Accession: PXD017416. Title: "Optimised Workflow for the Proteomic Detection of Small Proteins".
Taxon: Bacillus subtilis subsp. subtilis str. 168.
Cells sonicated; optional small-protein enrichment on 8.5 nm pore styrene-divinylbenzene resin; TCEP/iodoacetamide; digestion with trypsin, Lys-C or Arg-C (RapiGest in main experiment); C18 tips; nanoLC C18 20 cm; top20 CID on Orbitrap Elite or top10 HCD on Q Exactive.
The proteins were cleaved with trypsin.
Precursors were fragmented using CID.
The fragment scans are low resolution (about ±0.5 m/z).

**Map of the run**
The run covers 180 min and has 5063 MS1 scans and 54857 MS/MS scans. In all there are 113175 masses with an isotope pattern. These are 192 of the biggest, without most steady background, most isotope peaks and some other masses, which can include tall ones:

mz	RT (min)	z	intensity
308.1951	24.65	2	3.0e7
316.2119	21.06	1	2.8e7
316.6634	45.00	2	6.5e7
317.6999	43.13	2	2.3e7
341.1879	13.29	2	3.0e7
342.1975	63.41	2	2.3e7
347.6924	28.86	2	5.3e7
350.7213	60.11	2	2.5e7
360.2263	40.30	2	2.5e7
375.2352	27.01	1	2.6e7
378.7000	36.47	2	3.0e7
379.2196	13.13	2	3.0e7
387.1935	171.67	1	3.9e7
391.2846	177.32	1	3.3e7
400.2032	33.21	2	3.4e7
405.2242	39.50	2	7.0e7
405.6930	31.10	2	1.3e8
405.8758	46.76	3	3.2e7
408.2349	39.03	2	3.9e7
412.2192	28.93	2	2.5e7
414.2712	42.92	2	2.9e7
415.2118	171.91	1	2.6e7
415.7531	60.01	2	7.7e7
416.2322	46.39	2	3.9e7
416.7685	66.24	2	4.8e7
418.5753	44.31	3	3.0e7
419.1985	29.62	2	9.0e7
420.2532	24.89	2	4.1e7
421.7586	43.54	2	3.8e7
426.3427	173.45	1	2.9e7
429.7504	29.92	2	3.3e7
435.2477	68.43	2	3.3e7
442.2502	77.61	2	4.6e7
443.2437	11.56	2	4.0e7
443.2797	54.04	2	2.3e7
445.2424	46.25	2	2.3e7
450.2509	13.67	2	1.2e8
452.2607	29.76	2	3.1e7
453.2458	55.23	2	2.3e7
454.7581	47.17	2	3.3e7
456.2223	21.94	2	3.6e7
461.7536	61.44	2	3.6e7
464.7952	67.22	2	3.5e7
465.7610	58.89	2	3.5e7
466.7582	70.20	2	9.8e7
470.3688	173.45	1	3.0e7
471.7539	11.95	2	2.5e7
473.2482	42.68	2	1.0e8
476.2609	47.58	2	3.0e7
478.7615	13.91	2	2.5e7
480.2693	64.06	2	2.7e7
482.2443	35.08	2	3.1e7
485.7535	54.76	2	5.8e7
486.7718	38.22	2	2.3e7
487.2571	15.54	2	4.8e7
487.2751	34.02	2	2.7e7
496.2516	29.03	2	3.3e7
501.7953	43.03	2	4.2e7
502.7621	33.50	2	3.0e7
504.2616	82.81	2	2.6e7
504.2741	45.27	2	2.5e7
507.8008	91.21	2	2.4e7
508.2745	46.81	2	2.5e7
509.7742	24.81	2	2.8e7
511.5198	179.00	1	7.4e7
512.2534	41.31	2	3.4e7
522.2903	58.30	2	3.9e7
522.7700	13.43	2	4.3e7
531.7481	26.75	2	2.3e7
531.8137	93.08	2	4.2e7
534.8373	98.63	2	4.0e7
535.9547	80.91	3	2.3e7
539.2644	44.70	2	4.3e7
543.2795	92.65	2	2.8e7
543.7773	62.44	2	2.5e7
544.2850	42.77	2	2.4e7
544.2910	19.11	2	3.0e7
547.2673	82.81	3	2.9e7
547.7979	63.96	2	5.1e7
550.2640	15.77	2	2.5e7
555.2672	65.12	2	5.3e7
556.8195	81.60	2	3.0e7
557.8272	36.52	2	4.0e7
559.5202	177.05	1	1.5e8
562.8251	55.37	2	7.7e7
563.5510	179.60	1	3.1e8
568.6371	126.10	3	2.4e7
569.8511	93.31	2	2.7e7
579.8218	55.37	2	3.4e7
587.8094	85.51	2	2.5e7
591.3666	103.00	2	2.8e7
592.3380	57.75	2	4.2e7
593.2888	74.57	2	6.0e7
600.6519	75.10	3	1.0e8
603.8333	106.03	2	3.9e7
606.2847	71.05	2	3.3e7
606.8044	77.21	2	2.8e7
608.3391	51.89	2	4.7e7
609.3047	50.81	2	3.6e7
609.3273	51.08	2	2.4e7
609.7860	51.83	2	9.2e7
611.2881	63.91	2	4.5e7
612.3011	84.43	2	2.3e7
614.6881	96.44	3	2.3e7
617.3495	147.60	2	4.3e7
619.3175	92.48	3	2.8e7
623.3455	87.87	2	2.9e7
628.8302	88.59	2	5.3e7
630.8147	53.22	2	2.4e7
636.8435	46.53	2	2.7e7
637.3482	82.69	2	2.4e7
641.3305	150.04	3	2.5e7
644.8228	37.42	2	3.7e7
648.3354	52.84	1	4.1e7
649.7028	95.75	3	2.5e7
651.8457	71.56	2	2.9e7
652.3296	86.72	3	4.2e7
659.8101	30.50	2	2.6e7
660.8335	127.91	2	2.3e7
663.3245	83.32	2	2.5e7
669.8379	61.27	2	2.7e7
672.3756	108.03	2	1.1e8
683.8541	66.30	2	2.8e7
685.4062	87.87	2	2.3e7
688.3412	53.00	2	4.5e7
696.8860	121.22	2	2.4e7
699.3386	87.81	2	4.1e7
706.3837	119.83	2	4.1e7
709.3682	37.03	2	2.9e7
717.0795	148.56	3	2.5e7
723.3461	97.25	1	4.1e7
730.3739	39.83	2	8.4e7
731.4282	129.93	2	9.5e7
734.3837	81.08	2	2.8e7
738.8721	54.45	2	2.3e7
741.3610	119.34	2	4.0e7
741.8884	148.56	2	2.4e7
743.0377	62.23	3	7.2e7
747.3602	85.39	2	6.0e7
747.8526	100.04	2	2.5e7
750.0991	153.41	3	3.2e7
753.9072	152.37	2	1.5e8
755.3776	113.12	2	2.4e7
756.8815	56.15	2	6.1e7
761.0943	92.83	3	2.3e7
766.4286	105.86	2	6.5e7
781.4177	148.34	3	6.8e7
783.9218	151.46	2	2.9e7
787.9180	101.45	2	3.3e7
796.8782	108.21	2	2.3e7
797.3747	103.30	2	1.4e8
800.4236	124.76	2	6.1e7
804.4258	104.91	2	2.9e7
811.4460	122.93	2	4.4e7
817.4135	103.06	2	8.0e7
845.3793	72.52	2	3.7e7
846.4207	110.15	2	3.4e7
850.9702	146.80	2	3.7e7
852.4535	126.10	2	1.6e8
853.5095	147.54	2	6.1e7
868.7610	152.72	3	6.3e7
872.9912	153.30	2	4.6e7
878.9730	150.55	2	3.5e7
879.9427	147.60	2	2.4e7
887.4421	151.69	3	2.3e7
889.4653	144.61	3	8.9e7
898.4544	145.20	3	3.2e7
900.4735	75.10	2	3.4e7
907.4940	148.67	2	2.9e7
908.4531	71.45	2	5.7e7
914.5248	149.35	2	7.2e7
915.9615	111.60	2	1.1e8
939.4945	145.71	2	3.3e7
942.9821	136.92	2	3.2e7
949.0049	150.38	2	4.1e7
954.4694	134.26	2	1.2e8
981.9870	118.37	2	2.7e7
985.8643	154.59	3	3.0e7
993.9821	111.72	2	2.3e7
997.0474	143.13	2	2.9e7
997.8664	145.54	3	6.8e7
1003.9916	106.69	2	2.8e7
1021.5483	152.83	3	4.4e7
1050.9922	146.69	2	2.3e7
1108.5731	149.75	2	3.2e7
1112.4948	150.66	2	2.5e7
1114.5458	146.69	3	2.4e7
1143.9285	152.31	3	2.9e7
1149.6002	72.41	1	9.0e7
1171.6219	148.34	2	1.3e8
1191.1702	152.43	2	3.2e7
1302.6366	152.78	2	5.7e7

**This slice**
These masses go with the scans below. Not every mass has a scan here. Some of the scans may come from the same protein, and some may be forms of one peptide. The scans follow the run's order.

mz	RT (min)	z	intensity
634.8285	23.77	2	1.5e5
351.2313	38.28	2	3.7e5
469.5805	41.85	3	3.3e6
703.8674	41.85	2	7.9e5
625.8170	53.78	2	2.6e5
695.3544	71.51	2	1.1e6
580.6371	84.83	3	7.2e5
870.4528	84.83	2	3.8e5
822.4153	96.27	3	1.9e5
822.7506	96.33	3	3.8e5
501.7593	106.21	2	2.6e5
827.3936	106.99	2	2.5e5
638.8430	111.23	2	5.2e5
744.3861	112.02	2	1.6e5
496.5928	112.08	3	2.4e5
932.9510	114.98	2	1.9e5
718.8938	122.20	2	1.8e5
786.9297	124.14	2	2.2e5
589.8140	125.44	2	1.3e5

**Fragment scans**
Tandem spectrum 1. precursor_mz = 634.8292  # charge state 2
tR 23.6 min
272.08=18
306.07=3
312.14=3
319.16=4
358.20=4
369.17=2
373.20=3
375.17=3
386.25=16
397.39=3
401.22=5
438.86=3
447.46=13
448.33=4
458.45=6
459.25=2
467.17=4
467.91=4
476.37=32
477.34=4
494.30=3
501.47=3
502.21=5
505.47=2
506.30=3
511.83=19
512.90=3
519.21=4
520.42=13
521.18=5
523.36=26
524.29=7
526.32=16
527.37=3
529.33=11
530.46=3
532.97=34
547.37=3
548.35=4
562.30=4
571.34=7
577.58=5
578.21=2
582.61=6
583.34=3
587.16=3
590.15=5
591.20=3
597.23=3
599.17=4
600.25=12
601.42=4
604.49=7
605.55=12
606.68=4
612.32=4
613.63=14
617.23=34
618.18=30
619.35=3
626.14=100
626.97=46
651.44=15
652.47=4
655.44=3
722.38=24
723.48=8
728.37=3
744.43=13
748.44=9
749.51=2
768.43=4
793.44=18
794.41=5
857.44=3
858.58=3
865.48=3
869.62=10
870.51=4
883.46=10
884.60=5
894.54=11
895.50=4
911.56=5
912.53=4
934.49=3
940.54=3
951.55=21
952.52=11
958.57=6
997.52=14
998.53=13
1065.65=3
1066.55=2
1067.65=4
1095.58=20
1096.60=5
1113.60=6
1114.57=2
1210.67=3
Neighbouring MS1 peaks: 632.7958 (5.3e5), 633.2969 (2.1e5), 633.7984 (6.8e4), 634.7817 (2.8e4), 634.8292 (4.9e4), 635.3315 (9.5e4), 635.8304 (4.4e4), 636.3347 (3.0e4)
Peak annotations:
626.14 → precursor-18^2+
532.97 → y10^2+
476.37 → b5 or y9^2+
523.36 → y4
722.38 → y6
951.55 → y9
793.44 → y7
272.08 → y2
386.25 → y3
651.44 → y5
997.52 → b10
600.25 → b7-18
952.52 → y9 isotope
529.33 → b6-18
894.54 → y8
883.46 → b9
723.48 → y6 isotope
524.29 → y4 isotope
884.60 → b9 isotope
794.41 → y7 isotope
601.42 → b7-18 isotope
652.47 → y5 isotope
895.50 → y8 isotope
547.37 → b6
728.37 → b8-18
530.46 → b6-18 isotope
506.30 → y4-17
934.49 → y9-17
865.48 → b9-18
375.17 → b4
Candidate peptides:
* GFIGTAAQHNPR	0.99
Source protein: tRNA threonylcarbamoyladenosine biosynthesis protein TsaB (tsaB, O05516)

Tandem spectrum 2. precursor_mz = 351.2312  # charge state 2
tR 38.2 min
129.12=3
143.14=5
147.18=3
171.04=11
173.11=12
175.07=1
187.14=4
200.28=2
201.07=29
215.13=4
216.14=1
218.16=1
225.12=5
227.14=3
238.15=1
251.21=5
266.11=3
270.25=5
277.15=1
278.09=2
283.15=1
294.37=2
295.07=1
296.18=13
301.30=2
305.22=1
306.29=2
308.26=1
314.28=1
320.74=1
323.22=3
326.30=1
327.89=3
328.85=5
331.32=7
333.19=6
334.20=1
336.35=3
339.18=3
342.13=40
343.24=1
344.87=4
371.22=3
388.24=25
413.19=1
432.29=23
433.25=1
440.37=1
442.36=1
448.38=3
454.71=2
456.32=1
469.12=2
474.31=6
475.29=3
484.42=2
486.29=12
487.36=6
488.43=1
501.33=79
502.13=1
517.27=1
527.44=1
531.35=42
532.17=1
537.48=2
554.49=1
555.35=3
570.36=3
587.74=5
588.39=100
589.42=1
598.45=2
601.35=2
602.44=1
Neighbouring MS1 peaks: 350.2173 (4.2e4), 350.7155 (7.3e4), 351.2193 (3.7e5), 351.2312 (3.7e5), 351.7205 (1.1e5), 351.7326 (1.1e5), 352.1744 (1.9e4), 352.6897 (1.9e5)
Peak annotations:
588.39 → y6
531.35 → y5
342.13 → precursor-18^2+
201.07 → y2-17
432.29 → y4
171.04 → b2
331.32 → y3
270.25 → b3
143.14 → a2
147.18 → y1
570.36 → y6-18
555.35 → b6
371.22 → b4
129.12 → y1-18
433.25 → y4 isotope
532.17 → y5 isotope
589.42 → y6 isotope
Candidate peptides:
* IGVTLAK	0.98
Source protein: tRNA threonylcarbamoyladenosine biosynthesis protein TsaB (tsaB, O05516)

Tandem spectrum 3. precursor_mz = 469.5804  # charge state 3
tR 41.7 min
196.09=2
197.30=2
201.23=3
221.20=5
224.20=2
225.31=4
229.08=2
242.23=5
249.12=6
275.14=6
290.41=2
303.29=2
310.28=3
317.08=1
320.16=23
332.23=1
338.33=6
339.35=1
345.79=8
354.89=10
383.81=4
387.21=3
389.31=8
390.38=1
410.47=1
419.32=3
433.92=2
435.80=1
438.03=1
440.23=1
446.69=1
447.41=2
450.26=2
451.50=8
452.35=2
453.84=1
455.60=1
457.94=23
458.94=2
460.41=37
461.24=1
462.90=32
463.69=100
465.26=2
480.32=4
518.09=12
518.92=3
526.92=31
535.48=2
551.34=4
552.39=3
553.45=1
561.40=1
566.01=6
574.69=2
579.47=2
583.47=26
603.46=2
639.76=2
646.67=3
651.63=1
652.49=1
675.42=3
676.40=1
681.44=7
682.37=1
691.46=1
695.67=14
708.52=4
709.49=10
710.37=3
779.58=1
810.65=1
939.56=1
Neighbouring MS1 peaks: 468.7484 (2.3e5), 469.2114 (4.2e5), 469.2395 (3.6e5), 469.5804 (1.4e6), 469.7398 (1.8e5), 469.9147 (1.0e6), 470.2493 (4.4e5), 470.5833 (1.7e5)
Peak annotations:
463.69 → precursor-18^3+
462.90 → y7^2+
526.92 → y8^2+
583.47 → y9^2+
518.09 → y8-18^2+
354.89 → y5^2+
389.31 → y9^3+
681.44 → b6-18
338.33 → b3-17
242.23 → b2
708.52 → y5
419.32 → y6^2+
450.26 → y3
290.41 → y4^2+
682.37 → b6-18 isotope
Candidate peptides:
* QLIQSEEEFKR	0.99
Source protein: Monothiol bacilliredoxin BrxC (brxC, P39914)

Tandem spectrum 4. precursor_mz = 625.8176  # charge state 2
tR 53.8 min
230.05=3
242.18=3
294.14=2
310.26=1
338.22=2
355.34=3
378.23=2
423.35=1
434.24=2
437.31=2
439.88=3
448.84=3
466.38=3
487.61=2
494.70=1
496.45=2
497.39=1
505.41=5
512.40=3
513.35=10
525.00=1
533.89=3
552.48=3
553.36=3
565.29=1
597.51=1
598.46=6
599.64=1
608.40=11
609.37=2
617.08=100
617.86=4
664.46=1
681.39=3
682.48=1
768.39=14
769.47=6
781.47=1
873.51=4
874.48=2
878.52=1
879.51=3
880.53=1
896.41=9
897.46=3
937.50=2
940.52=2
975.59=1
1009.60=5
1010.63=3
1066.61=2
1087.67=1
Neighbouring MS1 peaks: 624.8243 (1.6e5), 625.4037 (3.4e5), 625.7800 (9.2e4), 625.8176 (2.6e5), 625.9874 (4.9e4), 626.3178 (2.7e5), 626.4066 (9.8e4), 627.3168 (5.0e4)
Against scan 3, the neutral mass is about 156.10 Da lighter. The peaks in common include scan 3's b2. Shifted by that mass, divided by the ion's charge: scan 3's y8^2+ to 448.84 (y7^2+ here), y9^2+ to 505.41 (y8^2+ here).
Peak annotations:
617.08 → precursor-18^2+
768.39 → y6
896.41 → y7
769.47 → y6 isotope
1009.60 → y8
505.41 → y8^2+
242.18 → b2
897.46 → y7 isotope
355.34 → b3
553.36 → b5-17
466.38 → b4-17
879.51 → y7-17
1010.63 → y8 isotope
448.84 → y7^2+
338.22 → b3-17
880.53 → y7-17 isotope
423.35 → y3
Candidate peptides:
* QLIQSEEEFK	0.99
Source protein: Monothiol bacilliredoxin BrxC (brxC, P39914)

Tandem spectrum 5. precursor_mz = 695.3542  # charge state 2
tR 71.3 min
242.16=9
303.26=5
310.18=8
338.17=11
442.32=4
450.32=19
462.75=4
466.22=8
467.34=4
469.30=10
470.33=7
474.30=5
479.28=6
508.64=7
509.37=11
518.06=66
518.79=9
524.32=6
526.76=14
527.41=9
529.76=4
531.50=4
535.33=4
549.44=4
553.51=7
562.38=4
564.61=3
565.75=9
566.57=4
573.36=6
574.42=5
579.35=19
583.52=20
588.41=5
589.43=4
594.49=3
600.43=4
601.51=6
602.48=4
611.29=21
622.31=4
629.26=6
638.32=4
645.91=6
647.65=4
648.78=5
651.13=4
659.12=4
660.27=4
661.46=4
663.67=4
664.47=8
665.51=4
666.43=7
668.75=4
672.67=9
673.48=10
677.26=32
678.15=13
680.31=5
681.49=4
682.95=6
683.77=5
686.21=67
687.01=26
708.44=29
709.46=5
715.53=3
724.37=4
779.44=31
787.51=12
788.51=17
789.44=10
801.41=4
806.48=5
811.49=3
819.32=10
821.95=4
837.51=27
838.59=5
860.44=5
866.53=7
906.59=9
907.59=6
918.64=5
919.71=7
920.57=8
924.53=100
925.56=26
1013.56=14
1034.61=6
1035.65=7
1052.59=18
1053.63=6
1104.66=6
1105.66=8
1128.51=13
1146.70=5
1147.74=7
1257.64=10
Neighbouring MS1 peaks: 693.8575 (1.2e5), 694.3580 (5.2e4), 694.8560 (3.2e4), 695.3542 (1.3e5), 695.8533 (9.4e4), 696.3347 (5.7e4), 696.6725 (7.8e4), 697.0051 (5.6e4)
Relative to scan 3, this peptide measures about 17.03 Da lighter. Shared peaks include that scan's y3, y5, y8^2+ and y9^2+.
Peak annotations:
924.53 → y7
686.21 → precursor-18^2+
518.06 → y8-18^2+
708.44 → y5
837.51 → y6
925.56 → y7 isotope
583.52 → y9^2+
579.35 → y4
450.32 → y3
1052.59 → y8
526.76 → y8^2+
338.17 → b3
906.59 → y7-18
310.18 → a3
466.22 → b4
664.47 → b6-18
1147.74 → y9-18
553.51 → b5
1053.63 → y8 isotope
907.59 → y7-18 isotope
1034.61 → y8-18
709.46 → y5 isotope
303.26 → y2
838.59 → y6 isotope
535.33 → b5-18
562.38 → y4-17
811.49 → b7
Candidate peptides:
* [Gln->pyro-Glu]-QLIQSEEEFKR	0.99
Source protein: Monothiol bacilliredoxin BrxC (brxC, P39914)

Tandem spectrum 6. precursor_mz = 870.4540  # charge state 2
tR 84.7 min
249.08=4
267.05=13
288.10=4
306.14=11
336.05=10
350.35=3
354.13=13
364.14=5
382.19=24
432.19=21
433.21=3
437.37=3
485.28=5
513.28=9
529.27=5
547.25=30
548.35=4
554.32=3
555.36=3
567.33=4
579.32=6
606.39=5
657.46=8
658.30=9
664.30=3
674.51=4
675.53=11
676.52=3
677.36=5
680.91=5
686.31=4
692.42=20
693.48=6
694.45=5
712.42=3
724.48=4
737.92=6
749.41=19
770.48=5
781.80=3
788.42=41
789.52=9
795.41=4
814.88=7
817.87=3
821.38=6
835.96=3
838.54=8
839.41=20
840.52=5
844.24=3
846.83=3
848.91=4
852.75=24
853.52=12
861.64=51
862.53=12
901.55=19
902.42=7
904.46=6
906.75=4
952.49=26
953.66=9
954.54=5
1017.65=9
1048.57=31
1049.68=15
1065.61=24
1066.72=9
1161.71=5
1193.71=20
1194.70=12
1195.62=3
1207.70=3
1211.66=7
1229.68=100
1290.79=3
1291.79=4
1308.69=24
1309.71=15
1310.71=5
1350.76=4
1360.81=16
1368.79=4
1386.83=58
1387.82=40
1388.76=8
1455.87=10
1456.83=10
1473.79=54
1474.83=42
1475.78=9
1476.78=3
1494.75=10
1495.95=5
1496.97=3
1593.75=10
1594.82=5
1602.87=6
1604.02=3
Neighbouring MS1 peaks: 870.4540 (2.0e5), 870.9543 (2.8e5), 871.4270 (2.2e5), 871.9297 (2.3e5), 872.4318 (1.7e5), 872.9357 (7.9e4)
Peak annotations:
1386.83 → y12
1473.79 → y13
861.64 → precursor-18^2+
1474.83 → y13 isotope
788.42 → y7
1387.82 → y12 isotope
1048.57 → y9
547.25 → y5
952.49 → b8
1308.69 → b11
1065.61 → b9
432.19 → y4
839.41 → b7
1193.71 → b10
692.42 → b6
901.55 → y8
1309.71 → b11 isotope
1049.68 → y9 isotope
267.05 → b2
354.13 → b3
1194.70 → b10 isotope
1455.87 → y13-18
1494.75 → b13
1456.83 → y13-18 isotope
1593.75 → b14
336.05 → b3-18
1066.72 → b9 isotope
658.30 → y6-17
789.52 → y7 isotope
953.66 → b8 isotope
902.42 → y8 isotope
1602.87 → y14
821.38 → b7-18
693.48 → b6 isotope
579.32 → b5
529.27 → y5-18
1161.71 → y10
840.52 → b7 isotope
1594.82 → b14 isotope
770.48 → y7-18
548.35 → y5 isotope
1368.79 → y12-18
249.08 → b2-18
664.30 → a6
1290.79 → b11-18
1604.02 → y14 isotope
Candidate peptides:
* HESPQIFIIQN[Deamidated]GEVK	0.99
Source protein: Monothiol bacilliredoxin BrxC (brxC, P39914)

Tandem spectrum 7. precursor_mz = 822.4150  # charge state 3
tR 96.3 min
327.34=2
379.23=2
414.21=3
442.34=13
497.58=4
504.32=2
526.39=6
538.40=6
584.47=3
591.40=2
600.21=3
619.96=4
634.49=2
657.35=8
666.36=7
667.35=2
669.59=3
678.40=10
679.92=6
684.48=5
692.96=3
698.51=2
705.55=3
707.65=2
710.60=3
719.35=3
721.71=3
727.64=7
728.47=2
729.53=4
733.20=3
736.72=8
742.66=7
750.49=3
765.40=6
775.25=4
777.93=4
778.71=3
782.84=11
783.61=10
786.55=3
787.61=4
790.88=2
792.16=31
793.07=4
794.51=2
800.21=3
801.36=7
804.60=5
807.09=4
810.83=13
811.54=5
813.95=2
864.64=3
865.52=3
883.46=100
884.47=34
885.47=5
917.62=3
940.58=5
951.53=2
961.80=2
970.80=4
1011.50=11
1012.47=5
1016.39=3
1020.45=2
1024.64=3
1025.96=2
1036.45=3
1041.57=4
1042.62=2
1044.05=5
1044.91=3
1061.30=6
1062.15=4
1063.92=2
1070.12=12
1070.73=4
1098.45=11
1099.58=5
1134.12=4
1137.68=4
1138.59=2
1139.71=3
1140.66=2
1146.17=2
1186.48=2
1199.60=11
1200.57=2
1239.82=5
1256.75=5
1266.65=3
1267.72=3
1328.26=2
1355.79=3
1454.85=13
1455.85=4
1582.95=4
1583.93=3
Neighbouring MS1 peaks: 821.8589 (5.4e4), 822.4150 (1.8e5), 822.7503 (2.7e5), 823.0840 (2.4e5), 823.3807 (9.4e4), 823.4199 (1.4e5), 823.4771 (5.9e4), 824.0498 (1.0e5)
Peak annotations:
883.46 → y7
884.47 → y7 isotope
792.16 → b15^2+
1454.85 → b14
442.34 → y7^2+
1070.12 → y19^2+
1011.50 → y8
1199.60 → y10
782.84 → b15-18^2+
1098.45 → y9
657.35 → y5
666.36 → b7
801.36 → y13^2+
526.39 → y4
538.40 → b6
1044.05 → b19^2+
684.48 → b13^2+
1099.58 → y9 isotope
1455.85 → b14 isotope
1582.95 → b15
1137.68 → b11
1134.12 → y20^2+
1266.65 → b12
1024.64 → b10
864.64 → b9
1583.93 → b15 isotope
1146.17 → b21^2+
1138.59 → b11 isotope
379.23 → y3
327.34 → b3
667.35 → b7 isotope
1200.57 → y10 isotope
Candidate peptides:
* VVKPGGQVVC[Carbamidomethyl]LETSQPEMFGFR	0.99
Source protein: Demethylmenaquinone methyltransferase (menG, P31113)

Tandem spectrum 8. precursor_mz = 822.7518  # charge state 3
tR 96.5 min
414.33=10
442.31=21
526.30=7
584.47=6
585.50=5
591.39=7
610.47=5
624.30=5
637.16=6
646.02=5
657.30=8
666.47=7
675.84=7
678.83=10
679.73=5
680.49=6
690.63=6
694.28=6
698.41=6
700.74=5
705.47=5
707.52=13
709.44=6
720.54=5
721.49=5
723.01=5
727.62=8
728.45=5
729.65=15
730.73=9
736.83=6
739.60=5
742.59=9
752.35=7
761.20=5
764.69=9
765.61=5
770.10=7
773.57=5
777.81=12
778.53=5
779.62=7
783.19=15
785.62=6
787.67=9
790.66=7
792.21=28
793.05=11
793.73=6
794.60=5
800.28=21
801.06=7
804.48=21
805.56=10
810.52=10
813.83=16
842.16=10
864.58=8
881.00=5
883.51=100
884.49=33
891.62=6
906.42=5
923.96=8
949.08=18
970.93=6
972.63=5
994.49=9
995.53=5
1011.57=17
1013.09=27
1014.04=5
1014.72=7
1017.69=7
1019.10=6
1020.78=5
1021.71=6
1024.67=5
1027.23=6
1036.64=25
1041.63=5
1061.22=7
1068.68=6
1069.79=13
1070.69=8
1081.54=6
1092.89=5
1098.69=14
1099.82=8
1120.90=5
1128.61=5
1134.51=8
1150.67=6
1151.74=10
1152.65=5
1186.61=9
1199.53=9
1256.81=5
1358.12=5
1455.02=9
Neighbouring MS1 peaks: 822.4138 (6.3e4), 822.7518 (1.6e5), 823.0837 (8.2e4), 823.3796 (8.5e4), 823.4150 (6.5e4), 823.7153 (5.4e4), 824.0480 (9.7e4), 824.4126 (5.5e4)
Peak annotations:
883.51 → y7
884.49 → y7 isotope
792.21 → b15^2+
442.31 → y7^2+
1011.57 → y8
783.19 → b15-18^2+
1098.69 → y9
842.16 → y14-18^2+
1199.53 → y10
994.49 → y8-17
1455.02 → b14
864.58 → b9
1134.51 → y20^2+
1099.82 → y9 isotope
657.30 → y5
526.30 → y4
666.47 → b7
1021.71 → y18^2+
721.49 → y12^2+
1024.67 → b10
995.53 → y8-17 isotope
Candidate peptides:
* VVKPGGQVVC[Carbamidomethyl]LETSQPEMFGFR with an M+1 precursor	0.99
Source protein: Demethylmenaquinone methyltransferase (menG, P31113)

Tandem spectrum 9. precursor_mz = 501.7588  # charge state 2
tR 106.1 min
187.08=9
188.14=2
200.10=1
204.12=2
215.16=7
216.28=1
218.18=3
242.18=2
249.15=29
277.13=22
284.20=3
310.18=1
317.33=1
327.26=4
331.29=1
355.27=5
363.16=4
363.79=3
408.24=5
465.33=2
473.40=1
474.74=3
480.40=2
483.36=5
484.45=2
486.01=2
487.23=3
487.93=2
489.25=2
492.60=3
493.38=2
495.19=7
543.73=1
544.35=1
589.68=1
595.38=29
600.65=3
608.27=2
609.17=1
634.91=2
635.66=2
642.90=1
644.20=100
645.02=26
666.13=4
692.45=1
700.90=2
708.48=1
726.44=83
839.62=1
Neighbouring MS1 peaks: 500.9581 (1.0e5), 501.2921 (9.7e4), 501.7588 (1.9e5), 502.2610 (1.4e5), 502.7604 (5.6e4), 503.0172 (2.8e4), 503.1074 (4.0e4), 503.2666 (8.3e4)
Peak annotations:
726.44 → y6
249.15 → a2
595.38 → y5
277.13 → b2
187.08 → y2-17
408.24 → b3
487.23 → b4-18
363.79 → y6^2+
Candidate peptides:
* YIMPFFGK	0.98
Source protein: Demethylmenaquinone methyltransferase (menG, P31113)

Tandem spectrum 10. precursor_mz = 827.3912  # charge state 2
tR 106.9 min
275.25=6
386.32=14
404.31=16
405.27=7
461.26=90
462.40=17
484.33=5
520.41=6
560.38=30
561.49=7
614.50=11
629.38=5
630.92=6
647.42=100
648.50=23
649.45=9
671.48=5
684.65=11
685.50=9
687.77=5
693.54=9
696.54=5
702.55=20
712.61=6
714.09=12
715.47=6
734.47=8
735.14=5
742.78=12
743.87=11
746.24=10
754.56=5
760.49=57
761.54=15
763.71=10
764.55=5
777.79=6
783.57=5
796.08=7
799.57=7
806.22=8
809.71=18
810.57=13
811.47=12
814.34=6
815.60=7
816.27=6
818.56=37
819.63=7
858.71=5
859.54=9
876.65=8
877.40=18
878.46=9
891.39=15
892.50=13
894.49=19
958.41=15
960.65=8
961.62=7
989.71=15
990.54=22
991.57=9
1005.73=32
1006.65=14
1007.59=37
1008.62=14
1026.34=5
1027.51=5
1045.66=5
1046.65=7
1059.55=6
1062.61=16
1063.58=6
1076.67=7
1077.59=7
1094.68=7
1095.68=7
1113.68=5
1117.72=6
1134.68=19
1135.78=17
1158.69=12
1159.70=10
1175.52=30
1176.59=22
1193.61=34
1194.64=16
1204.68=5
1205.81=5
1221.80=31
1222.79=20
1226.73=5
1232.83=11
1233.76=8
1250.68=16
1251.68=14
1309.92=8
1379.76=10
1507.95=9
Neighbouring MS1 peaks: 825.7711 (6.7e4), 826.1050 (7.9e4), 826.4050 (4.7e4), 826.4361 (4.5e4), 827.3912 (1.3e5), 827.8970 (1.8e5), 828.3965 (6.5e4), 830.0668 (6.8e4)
Peak annotations:
647.42 → y6
461.26 → y4
760.49 → y7
818.56 → precursor-18^2+
1007.59 → b9
1193.61 → b11
1005.73 → y9
1221.80 → y11
560.38 → y5
648.50 → y6 isotope
990.54 → b9-17
1222.79 → y11 isotope
1134.68 → y10
894.49 → b8
877.40 → b8-17
462.40 → y4 isotope
1135.78 → y10 isotope
1194.64 → b11 isotope
404.31 → y3
1250.68 → b12
761.54 → y7 isotope
1008.62 → b9 isotope
386.32 → y3-18
1251.68 → b12 isotope
1006.65 → y9 isotope
1379.76 → b13
991.57 → b9-17 isotope
878.46 → b8-17 isotope
1094.68 → b10
1077.59 → b10-17
561.49 → y5 isotope
1076.67 → b10-18
520.41 → b5
275.25 → y2
629.38 → y6-18
1204.68 → y11-17
1205.81 → y11-17 isotope
Candidate peptides:
* GLDFSENMLSVGEQK	0.99
Source protein: Demethylmenaquinone methyltransferase (menG, P31113)

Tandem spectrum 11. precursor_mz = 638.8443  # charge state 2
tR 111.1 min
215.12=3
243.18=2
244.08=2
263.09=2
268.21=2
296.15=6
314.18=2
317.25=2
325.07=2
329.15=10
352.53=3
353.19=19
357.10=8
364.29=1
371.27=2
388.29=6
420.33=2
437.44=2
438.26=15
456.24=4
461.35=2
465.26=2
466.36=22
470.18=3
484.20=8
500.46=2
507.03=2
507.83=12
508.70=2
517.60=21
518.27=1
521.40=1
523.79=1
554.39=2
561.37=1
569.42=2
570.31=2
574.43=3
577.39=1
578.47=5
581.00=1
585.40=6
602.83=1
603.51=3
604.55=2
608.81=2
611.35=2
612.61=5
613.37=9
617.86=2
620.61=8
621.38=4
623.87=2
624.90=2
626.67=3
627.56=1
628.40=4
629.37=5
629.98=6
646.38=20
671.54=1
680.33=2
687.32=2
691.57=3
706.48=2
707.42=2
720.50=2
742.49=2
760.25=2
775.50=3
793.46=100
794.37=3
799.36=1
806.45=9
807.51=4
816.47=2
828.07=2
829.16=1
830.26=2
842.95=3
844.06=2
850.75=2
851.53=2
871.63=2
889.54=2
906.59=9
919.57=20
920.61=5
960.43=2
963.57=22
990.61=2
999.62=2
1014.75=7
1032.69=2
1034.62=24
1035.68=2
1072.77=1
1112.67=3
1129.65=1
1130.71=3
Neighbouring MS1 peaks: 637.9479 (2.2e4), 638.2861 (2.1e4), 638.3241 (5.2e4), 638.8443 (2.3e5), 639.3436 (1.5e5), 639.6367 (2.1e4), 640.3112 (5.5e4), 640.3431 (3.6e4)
Peak annotations:
793.46 → y7
1034.62 → y10
466.36 → b5-18
963.57 → y9
646.38 → y6
353.19 → b4-18
906.59 → y8
613.37 → b6-18
484.20 → b5
629.98 → precursor-18^2+
296.15 → b3-18
388.29 → y4
629.37 → y6-17
456.24 → a5
628.40 → y6-18
775.50 → y7-18
574.43 → y11^2+
215.12 → a2
794.37 → y7 isotope
1112.67 → b11-18
742.49 → b7-18
317.25 → y3
999.62 → b10-18
960.43 → b9
1035.68 → y10 isotope
314.18 → b3
Candidate peptides:
* ELAGLFEEAGLK	0.99
Source protein: Demethylmenaquinone methyltransferase (menG, P31113)

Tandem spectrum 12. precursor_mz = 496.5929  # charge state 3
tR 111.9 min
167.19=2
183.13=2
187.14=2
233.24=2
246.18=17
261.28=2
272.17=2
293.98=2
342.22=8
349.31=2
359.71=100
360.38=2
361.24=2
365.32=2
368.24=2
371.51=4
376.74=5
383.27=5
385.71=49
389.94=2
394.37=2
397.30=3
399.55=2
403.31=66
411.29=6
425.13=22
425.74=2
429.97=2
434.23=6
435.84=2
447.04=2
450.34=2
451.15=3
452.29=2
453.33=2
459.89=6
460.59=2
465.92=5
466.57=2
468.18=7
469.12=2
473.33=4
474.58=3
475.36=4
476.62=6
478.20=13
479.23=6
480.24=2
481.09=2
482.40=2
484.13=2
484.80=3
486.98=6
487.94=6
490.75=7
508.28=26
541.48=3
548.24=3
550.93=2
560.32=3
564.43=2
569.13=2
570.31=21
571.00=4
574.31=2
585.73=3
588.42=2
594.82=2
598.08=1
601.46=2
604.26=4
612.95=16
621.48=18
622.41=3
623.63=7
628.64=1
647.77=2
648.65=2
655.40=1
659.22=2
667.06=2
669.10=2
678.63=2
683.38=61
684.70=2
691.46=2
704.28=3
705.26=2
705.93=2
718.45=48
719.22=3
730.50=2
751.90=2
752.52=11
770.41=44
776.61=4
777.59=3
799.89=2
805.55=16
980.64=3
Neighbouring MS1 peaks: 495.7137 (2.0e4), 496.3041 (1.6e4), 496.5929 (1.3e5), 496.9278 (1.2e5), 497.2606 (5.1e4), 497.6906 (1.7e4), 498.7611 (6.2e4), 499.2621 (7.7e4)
Peak annotations:
359.71 → y6^2+
403.31 → y7^2+
683.38 → b6
385.71 → b7^2+
718.45 → y6
770.41 → b7
508.28 → y4
425.13 → b8-18^2+
570.31 → b5
621.48 → y5
246.18 → y2
805.55 → y7
612.95 → b11-18^2+
342.22 → b6^2+
434.23 → b8^2+
459.89 → y8^2+
980.64 → b9
622.41 → y5 isotope
361.24 → y3
Candidate peptides:
* HFDGLISPIFDAR	0.99
Source protein: tRNA threonylcarbamoyladenosine biosynthesis protein TsaB (tsaB, O05516)

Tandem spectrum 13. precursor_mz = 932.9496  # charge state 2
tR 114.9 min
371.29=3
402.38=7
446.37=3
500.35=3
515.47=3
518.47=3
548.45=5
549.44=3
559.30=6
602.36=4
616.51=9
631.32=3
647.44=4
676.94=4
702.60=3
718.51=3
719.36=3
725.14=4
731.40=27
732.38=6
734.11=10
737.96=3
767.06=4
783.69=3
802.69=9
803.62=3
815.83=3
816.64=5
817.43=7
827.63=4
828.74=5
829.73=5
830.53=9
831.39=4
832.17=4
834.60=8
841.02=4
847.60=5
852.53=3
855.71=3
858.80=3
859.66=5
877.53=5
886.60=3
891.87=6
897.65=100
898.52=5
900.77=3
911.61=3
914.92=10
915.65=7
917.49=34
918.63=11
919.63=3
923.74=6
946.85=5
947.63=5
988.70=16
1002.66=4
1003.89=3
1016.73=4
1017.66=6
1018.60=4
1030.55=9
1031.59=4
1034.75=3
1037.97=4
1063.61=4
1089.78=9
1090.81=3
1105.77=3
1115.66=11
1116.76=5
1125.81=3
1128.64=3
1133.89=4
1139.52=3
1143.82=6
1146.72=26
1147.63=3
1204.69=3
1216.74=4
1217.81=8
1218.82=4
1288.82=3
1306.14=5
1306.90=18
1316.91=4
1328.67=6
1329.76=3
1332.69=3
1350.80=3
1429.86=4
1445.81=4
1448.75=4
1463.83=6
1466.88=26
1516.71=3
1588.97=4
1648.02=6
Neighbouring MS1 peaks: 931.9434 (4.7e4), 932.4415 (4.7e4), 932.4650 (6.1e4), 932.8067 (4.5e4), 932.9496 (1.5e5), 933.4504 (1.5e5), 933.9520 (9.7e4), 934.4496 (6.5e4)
Peak annotations:
897.65 → y16^2+
917.49 → y8
1146.72 → y11
1466.88 → y13
1306.90 → y12
988.70 → y9
918.63 → y8 isotope
734.11 → y13^2+
616.51 → y6
802.69 → y7
1089.78 → y10
402.38 → y4
1648.02 → b15
559.30 → b5
1463.83 → b13
877.53 → b8
1063.61 → b10
1445.81 → b13-18
1448.75 → y13-18
1288.82 → y12-18
1147.63 → y11 isotope
1090.81 → y10 isotope
719.36 → b6
1128.64 → y11-18
1516.71 → b14-18
1332.69 → b12-18
371.29 → a4
803.62 → y7 isotope
515.47 → y5
1350.80 → b12
Candidate peptides:
* ALDVC[Carbamidomethyl]C[Carbamidomethyl]GTADWTIALAK	0.99
Source protein: Demethylmenaquinone methyltransferase (menG, P31113)

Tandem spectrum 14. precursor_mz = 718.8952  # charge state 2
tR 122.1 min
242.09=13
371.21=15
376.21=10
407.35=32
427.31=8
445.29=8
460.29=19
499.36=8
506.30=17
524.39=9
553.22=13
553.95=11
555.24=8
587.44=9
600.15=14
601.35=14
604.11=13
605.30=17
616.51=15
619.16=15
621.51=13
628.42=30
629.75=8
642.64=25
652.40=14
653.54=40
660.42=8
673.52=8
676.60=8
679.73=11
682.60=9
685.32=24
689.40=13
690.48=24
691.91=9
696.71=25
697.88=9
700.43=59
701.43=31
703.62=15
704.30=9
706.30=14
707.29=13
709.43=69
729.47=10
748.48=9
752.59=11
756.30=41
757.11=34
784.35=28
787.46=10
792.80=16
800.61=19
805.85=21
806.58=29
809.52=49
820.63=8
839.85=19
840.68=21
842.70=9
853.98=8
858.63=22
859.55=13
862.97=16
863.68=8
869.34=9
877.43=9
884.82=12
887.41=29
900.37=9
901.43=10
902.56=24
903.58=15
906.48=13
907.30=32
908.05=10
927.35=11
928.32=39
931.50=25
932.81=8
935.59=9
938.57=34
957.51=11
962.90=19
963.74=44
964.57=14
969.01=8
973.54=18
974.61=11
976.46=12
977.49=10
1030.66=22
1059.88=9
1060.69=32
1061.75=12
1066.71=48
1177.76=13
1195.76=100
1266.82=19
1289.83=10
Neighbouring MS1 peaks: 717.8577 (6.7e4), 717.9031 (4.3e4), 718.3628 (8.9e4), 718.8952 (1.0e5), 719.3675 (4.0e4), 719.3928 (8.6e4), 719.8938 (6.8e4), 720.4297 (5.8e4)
Peak annotations:
1195.76 → y10
709.43 → precursor-18^2+
809.52 → y7
1066.71 → y9
653.54 → y5
938.57 → y8
407.35 → y3
628.42 → b5
784.35 → b7
931.50 → b8
685.32 → b6
1030.66 → b9
1266.82 → y11
506.30 → y4
371.21 → b3
242.09 → b2
1177.76 → b10 or y10-18
752.59 → y6
499.36 → b4
Candidate peptides:
* [Carbamidomethyl]-IAEQEGVFVFLK	0.90
Source protein: Monothiol bacilliredoxin BrxC (brxC, P39914)

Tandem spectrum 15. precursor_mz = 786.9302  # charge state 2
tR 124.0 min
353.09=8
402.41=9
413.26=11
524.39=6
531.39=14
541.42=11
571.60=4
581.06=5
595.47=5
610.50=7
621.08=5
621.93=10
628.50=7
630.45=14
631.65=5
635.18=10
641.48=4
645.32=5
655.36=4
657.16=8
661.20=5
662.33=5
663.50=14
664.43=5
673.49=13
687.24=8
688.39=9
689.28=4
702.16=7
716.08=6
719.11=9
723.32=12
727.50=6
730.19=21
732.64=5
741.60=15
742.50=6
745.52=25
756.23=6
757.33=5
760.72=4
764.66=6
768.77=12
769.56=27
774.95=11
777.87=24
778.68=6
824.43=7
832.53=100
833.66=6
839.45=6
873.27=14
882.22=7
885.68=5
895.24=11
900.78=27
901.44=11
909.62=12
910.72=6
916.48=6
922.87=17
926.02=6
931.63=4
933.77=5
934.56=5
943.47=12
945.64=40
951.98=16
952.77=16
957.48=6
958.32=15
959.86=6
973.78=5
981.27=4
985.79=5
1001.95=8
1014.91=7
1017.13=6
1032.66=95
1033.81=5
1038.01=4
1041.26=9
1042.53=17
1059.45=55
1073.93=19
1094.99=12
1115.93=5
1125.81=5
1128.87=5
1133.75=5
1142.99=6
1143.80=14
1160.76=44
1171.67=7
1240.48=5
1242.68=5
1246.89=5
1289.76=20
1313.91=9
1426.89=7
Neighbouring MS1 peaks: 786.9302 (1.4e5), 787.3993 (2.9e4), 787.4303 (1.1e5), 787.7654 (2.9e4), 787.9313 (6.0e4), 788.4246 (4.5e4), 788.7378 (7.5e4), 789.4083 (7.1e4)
Peak annotations:
832.53 → y8
1032.66 → y10
1160.76 → y11
945.64 → y9
745.52 → y7
777.87 → precursor-18^2+
1289.76 → y12
1042.53 → b10
741.60 → b7
531.39 → y5
630.45 → y6
943.47 → b9
541.42 → b5
413.26 → b4
402.41 → y4
1171.67 → b11
628.50 → b6
610.50 → b6-18
1426.89 → b14
727.50 → y7-18
833.66 → y8 isotope
742.50 → b7 isotope
524.39 → b5-17
1033.81 → y10 isotope
631.65 → y6 isotope
1242.68 → b12
Candidate peptides:
* IGIEQSLSDVEAALK	0.99
Source protein: UPF0180 protein YkuS (ykuS, O34783)

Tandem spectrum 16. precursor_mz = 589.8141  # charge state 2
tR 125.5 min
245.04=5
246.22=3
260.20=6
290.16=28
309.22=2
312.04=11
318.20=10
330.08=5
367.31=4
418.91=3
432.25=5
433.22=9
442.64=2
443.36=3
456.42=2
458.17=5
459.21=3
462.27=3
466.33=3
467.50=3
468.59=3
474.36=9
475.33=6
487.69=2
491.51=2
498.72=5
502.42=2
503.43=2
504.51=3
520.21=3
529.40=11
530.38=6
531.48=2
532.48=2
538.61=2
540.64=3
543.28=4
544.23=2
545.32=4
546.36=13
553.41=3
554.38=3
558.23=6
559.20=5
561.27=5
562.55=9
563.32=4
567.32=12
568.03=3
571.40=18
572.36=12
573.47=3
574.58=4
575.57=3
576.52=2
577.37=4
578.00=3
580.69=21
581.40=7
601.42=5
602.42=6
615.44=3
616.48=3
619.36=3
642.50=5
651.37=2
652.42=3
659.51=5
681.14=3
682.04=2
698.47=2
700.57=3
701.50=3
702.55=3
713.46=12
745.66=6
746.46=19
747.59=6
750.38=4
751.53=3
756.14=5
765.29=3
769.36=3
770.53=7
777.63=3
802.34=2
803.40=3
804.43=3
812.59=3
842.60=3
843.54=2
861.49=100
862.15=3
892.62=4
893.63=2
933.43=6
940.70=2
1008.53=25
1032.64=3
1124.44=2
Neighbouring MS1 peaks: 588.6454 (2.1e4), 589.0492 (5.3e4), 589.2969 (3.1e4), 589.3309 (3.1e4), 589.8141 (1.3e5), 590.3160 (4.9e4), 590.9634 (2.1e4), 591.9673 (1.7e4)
Peak annotations: no assignments
Candidate peptides: none found

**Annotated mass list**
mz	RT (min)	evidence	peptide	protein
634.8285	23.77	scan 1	GFIGTAAQHNPR	tsaB
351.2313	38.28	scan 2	IGVTLAK	tsaB
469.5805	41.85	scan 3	QLIQSEEEFKR	brxC
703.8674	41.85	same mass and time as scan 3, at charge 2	QLIQSEEEFKR	brxC
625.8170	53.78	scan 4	QLIQSEEEFK	brxC
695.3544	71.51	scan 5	[Gln->pyro-Glu]-QLIQSEEEFKR	brxC
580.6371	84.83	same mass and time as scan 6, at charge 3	HESPQIFIIQN[Deamidated]GEVK	brxC
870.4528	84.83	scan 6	HESPQIFIIQN[Deamidated]GEVK	brxC
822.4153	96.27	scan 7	VVKPGGQVVC[Carbamidomethyl]LETSQPEMFGFR	menG
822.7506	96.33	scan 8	VVKPGGQVVC[Carbamidomethyl]LETSQPEMFGFR with an M+1 precursor	menG
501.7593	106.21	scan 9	YIMPFFGK	menG
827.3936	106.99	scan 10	GLDFSENMLSVGEQK	menG
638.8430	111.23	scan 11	ELAGLFEEAGLK	menG
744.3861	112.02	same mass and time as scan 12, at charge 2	HFDGLISPIFDAR	tsaB
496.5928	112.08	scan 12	HFDGLISPIFDAR	tsaB
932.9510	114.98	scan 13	ALDVC[Carbamidomethyl]C[Carbamidomethyl]GTADWTIALAK	menG
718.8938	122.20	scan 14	[Carbamidomethyl]-IAEQEGVFVFLK	brxC
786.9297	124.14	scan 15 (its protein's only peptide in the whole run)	IGIEQSLSDVEAALK	ykuS (rests on one peptide)
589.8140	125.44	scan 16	unassigned	-

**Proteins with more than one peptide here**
- Scans 1, 2 and 12: 3 peptides of tRNA threonylcarbamoyladenosine biosynthesis protein TsaB (tsaB, O05516). These scans cover residues 74-80, 105-117 and 180-191 of its 229 residues.
- Scans 3, 4, 5, 6 and 14: 4 peptides of Monothiol bacilliredoxin BrxC (brxC, P39914). These scans cover residues 4-26 and 76-90 of its 108 residues.
- Scans 7, 8, 9, 10, 11 and 13: 5 peptides of Demethylmenaquinone methyltransferase (menG, P31113). These scans cover residues 51-67, 77-91, 142-163, 172-179 and 203-214 of its 233 residues.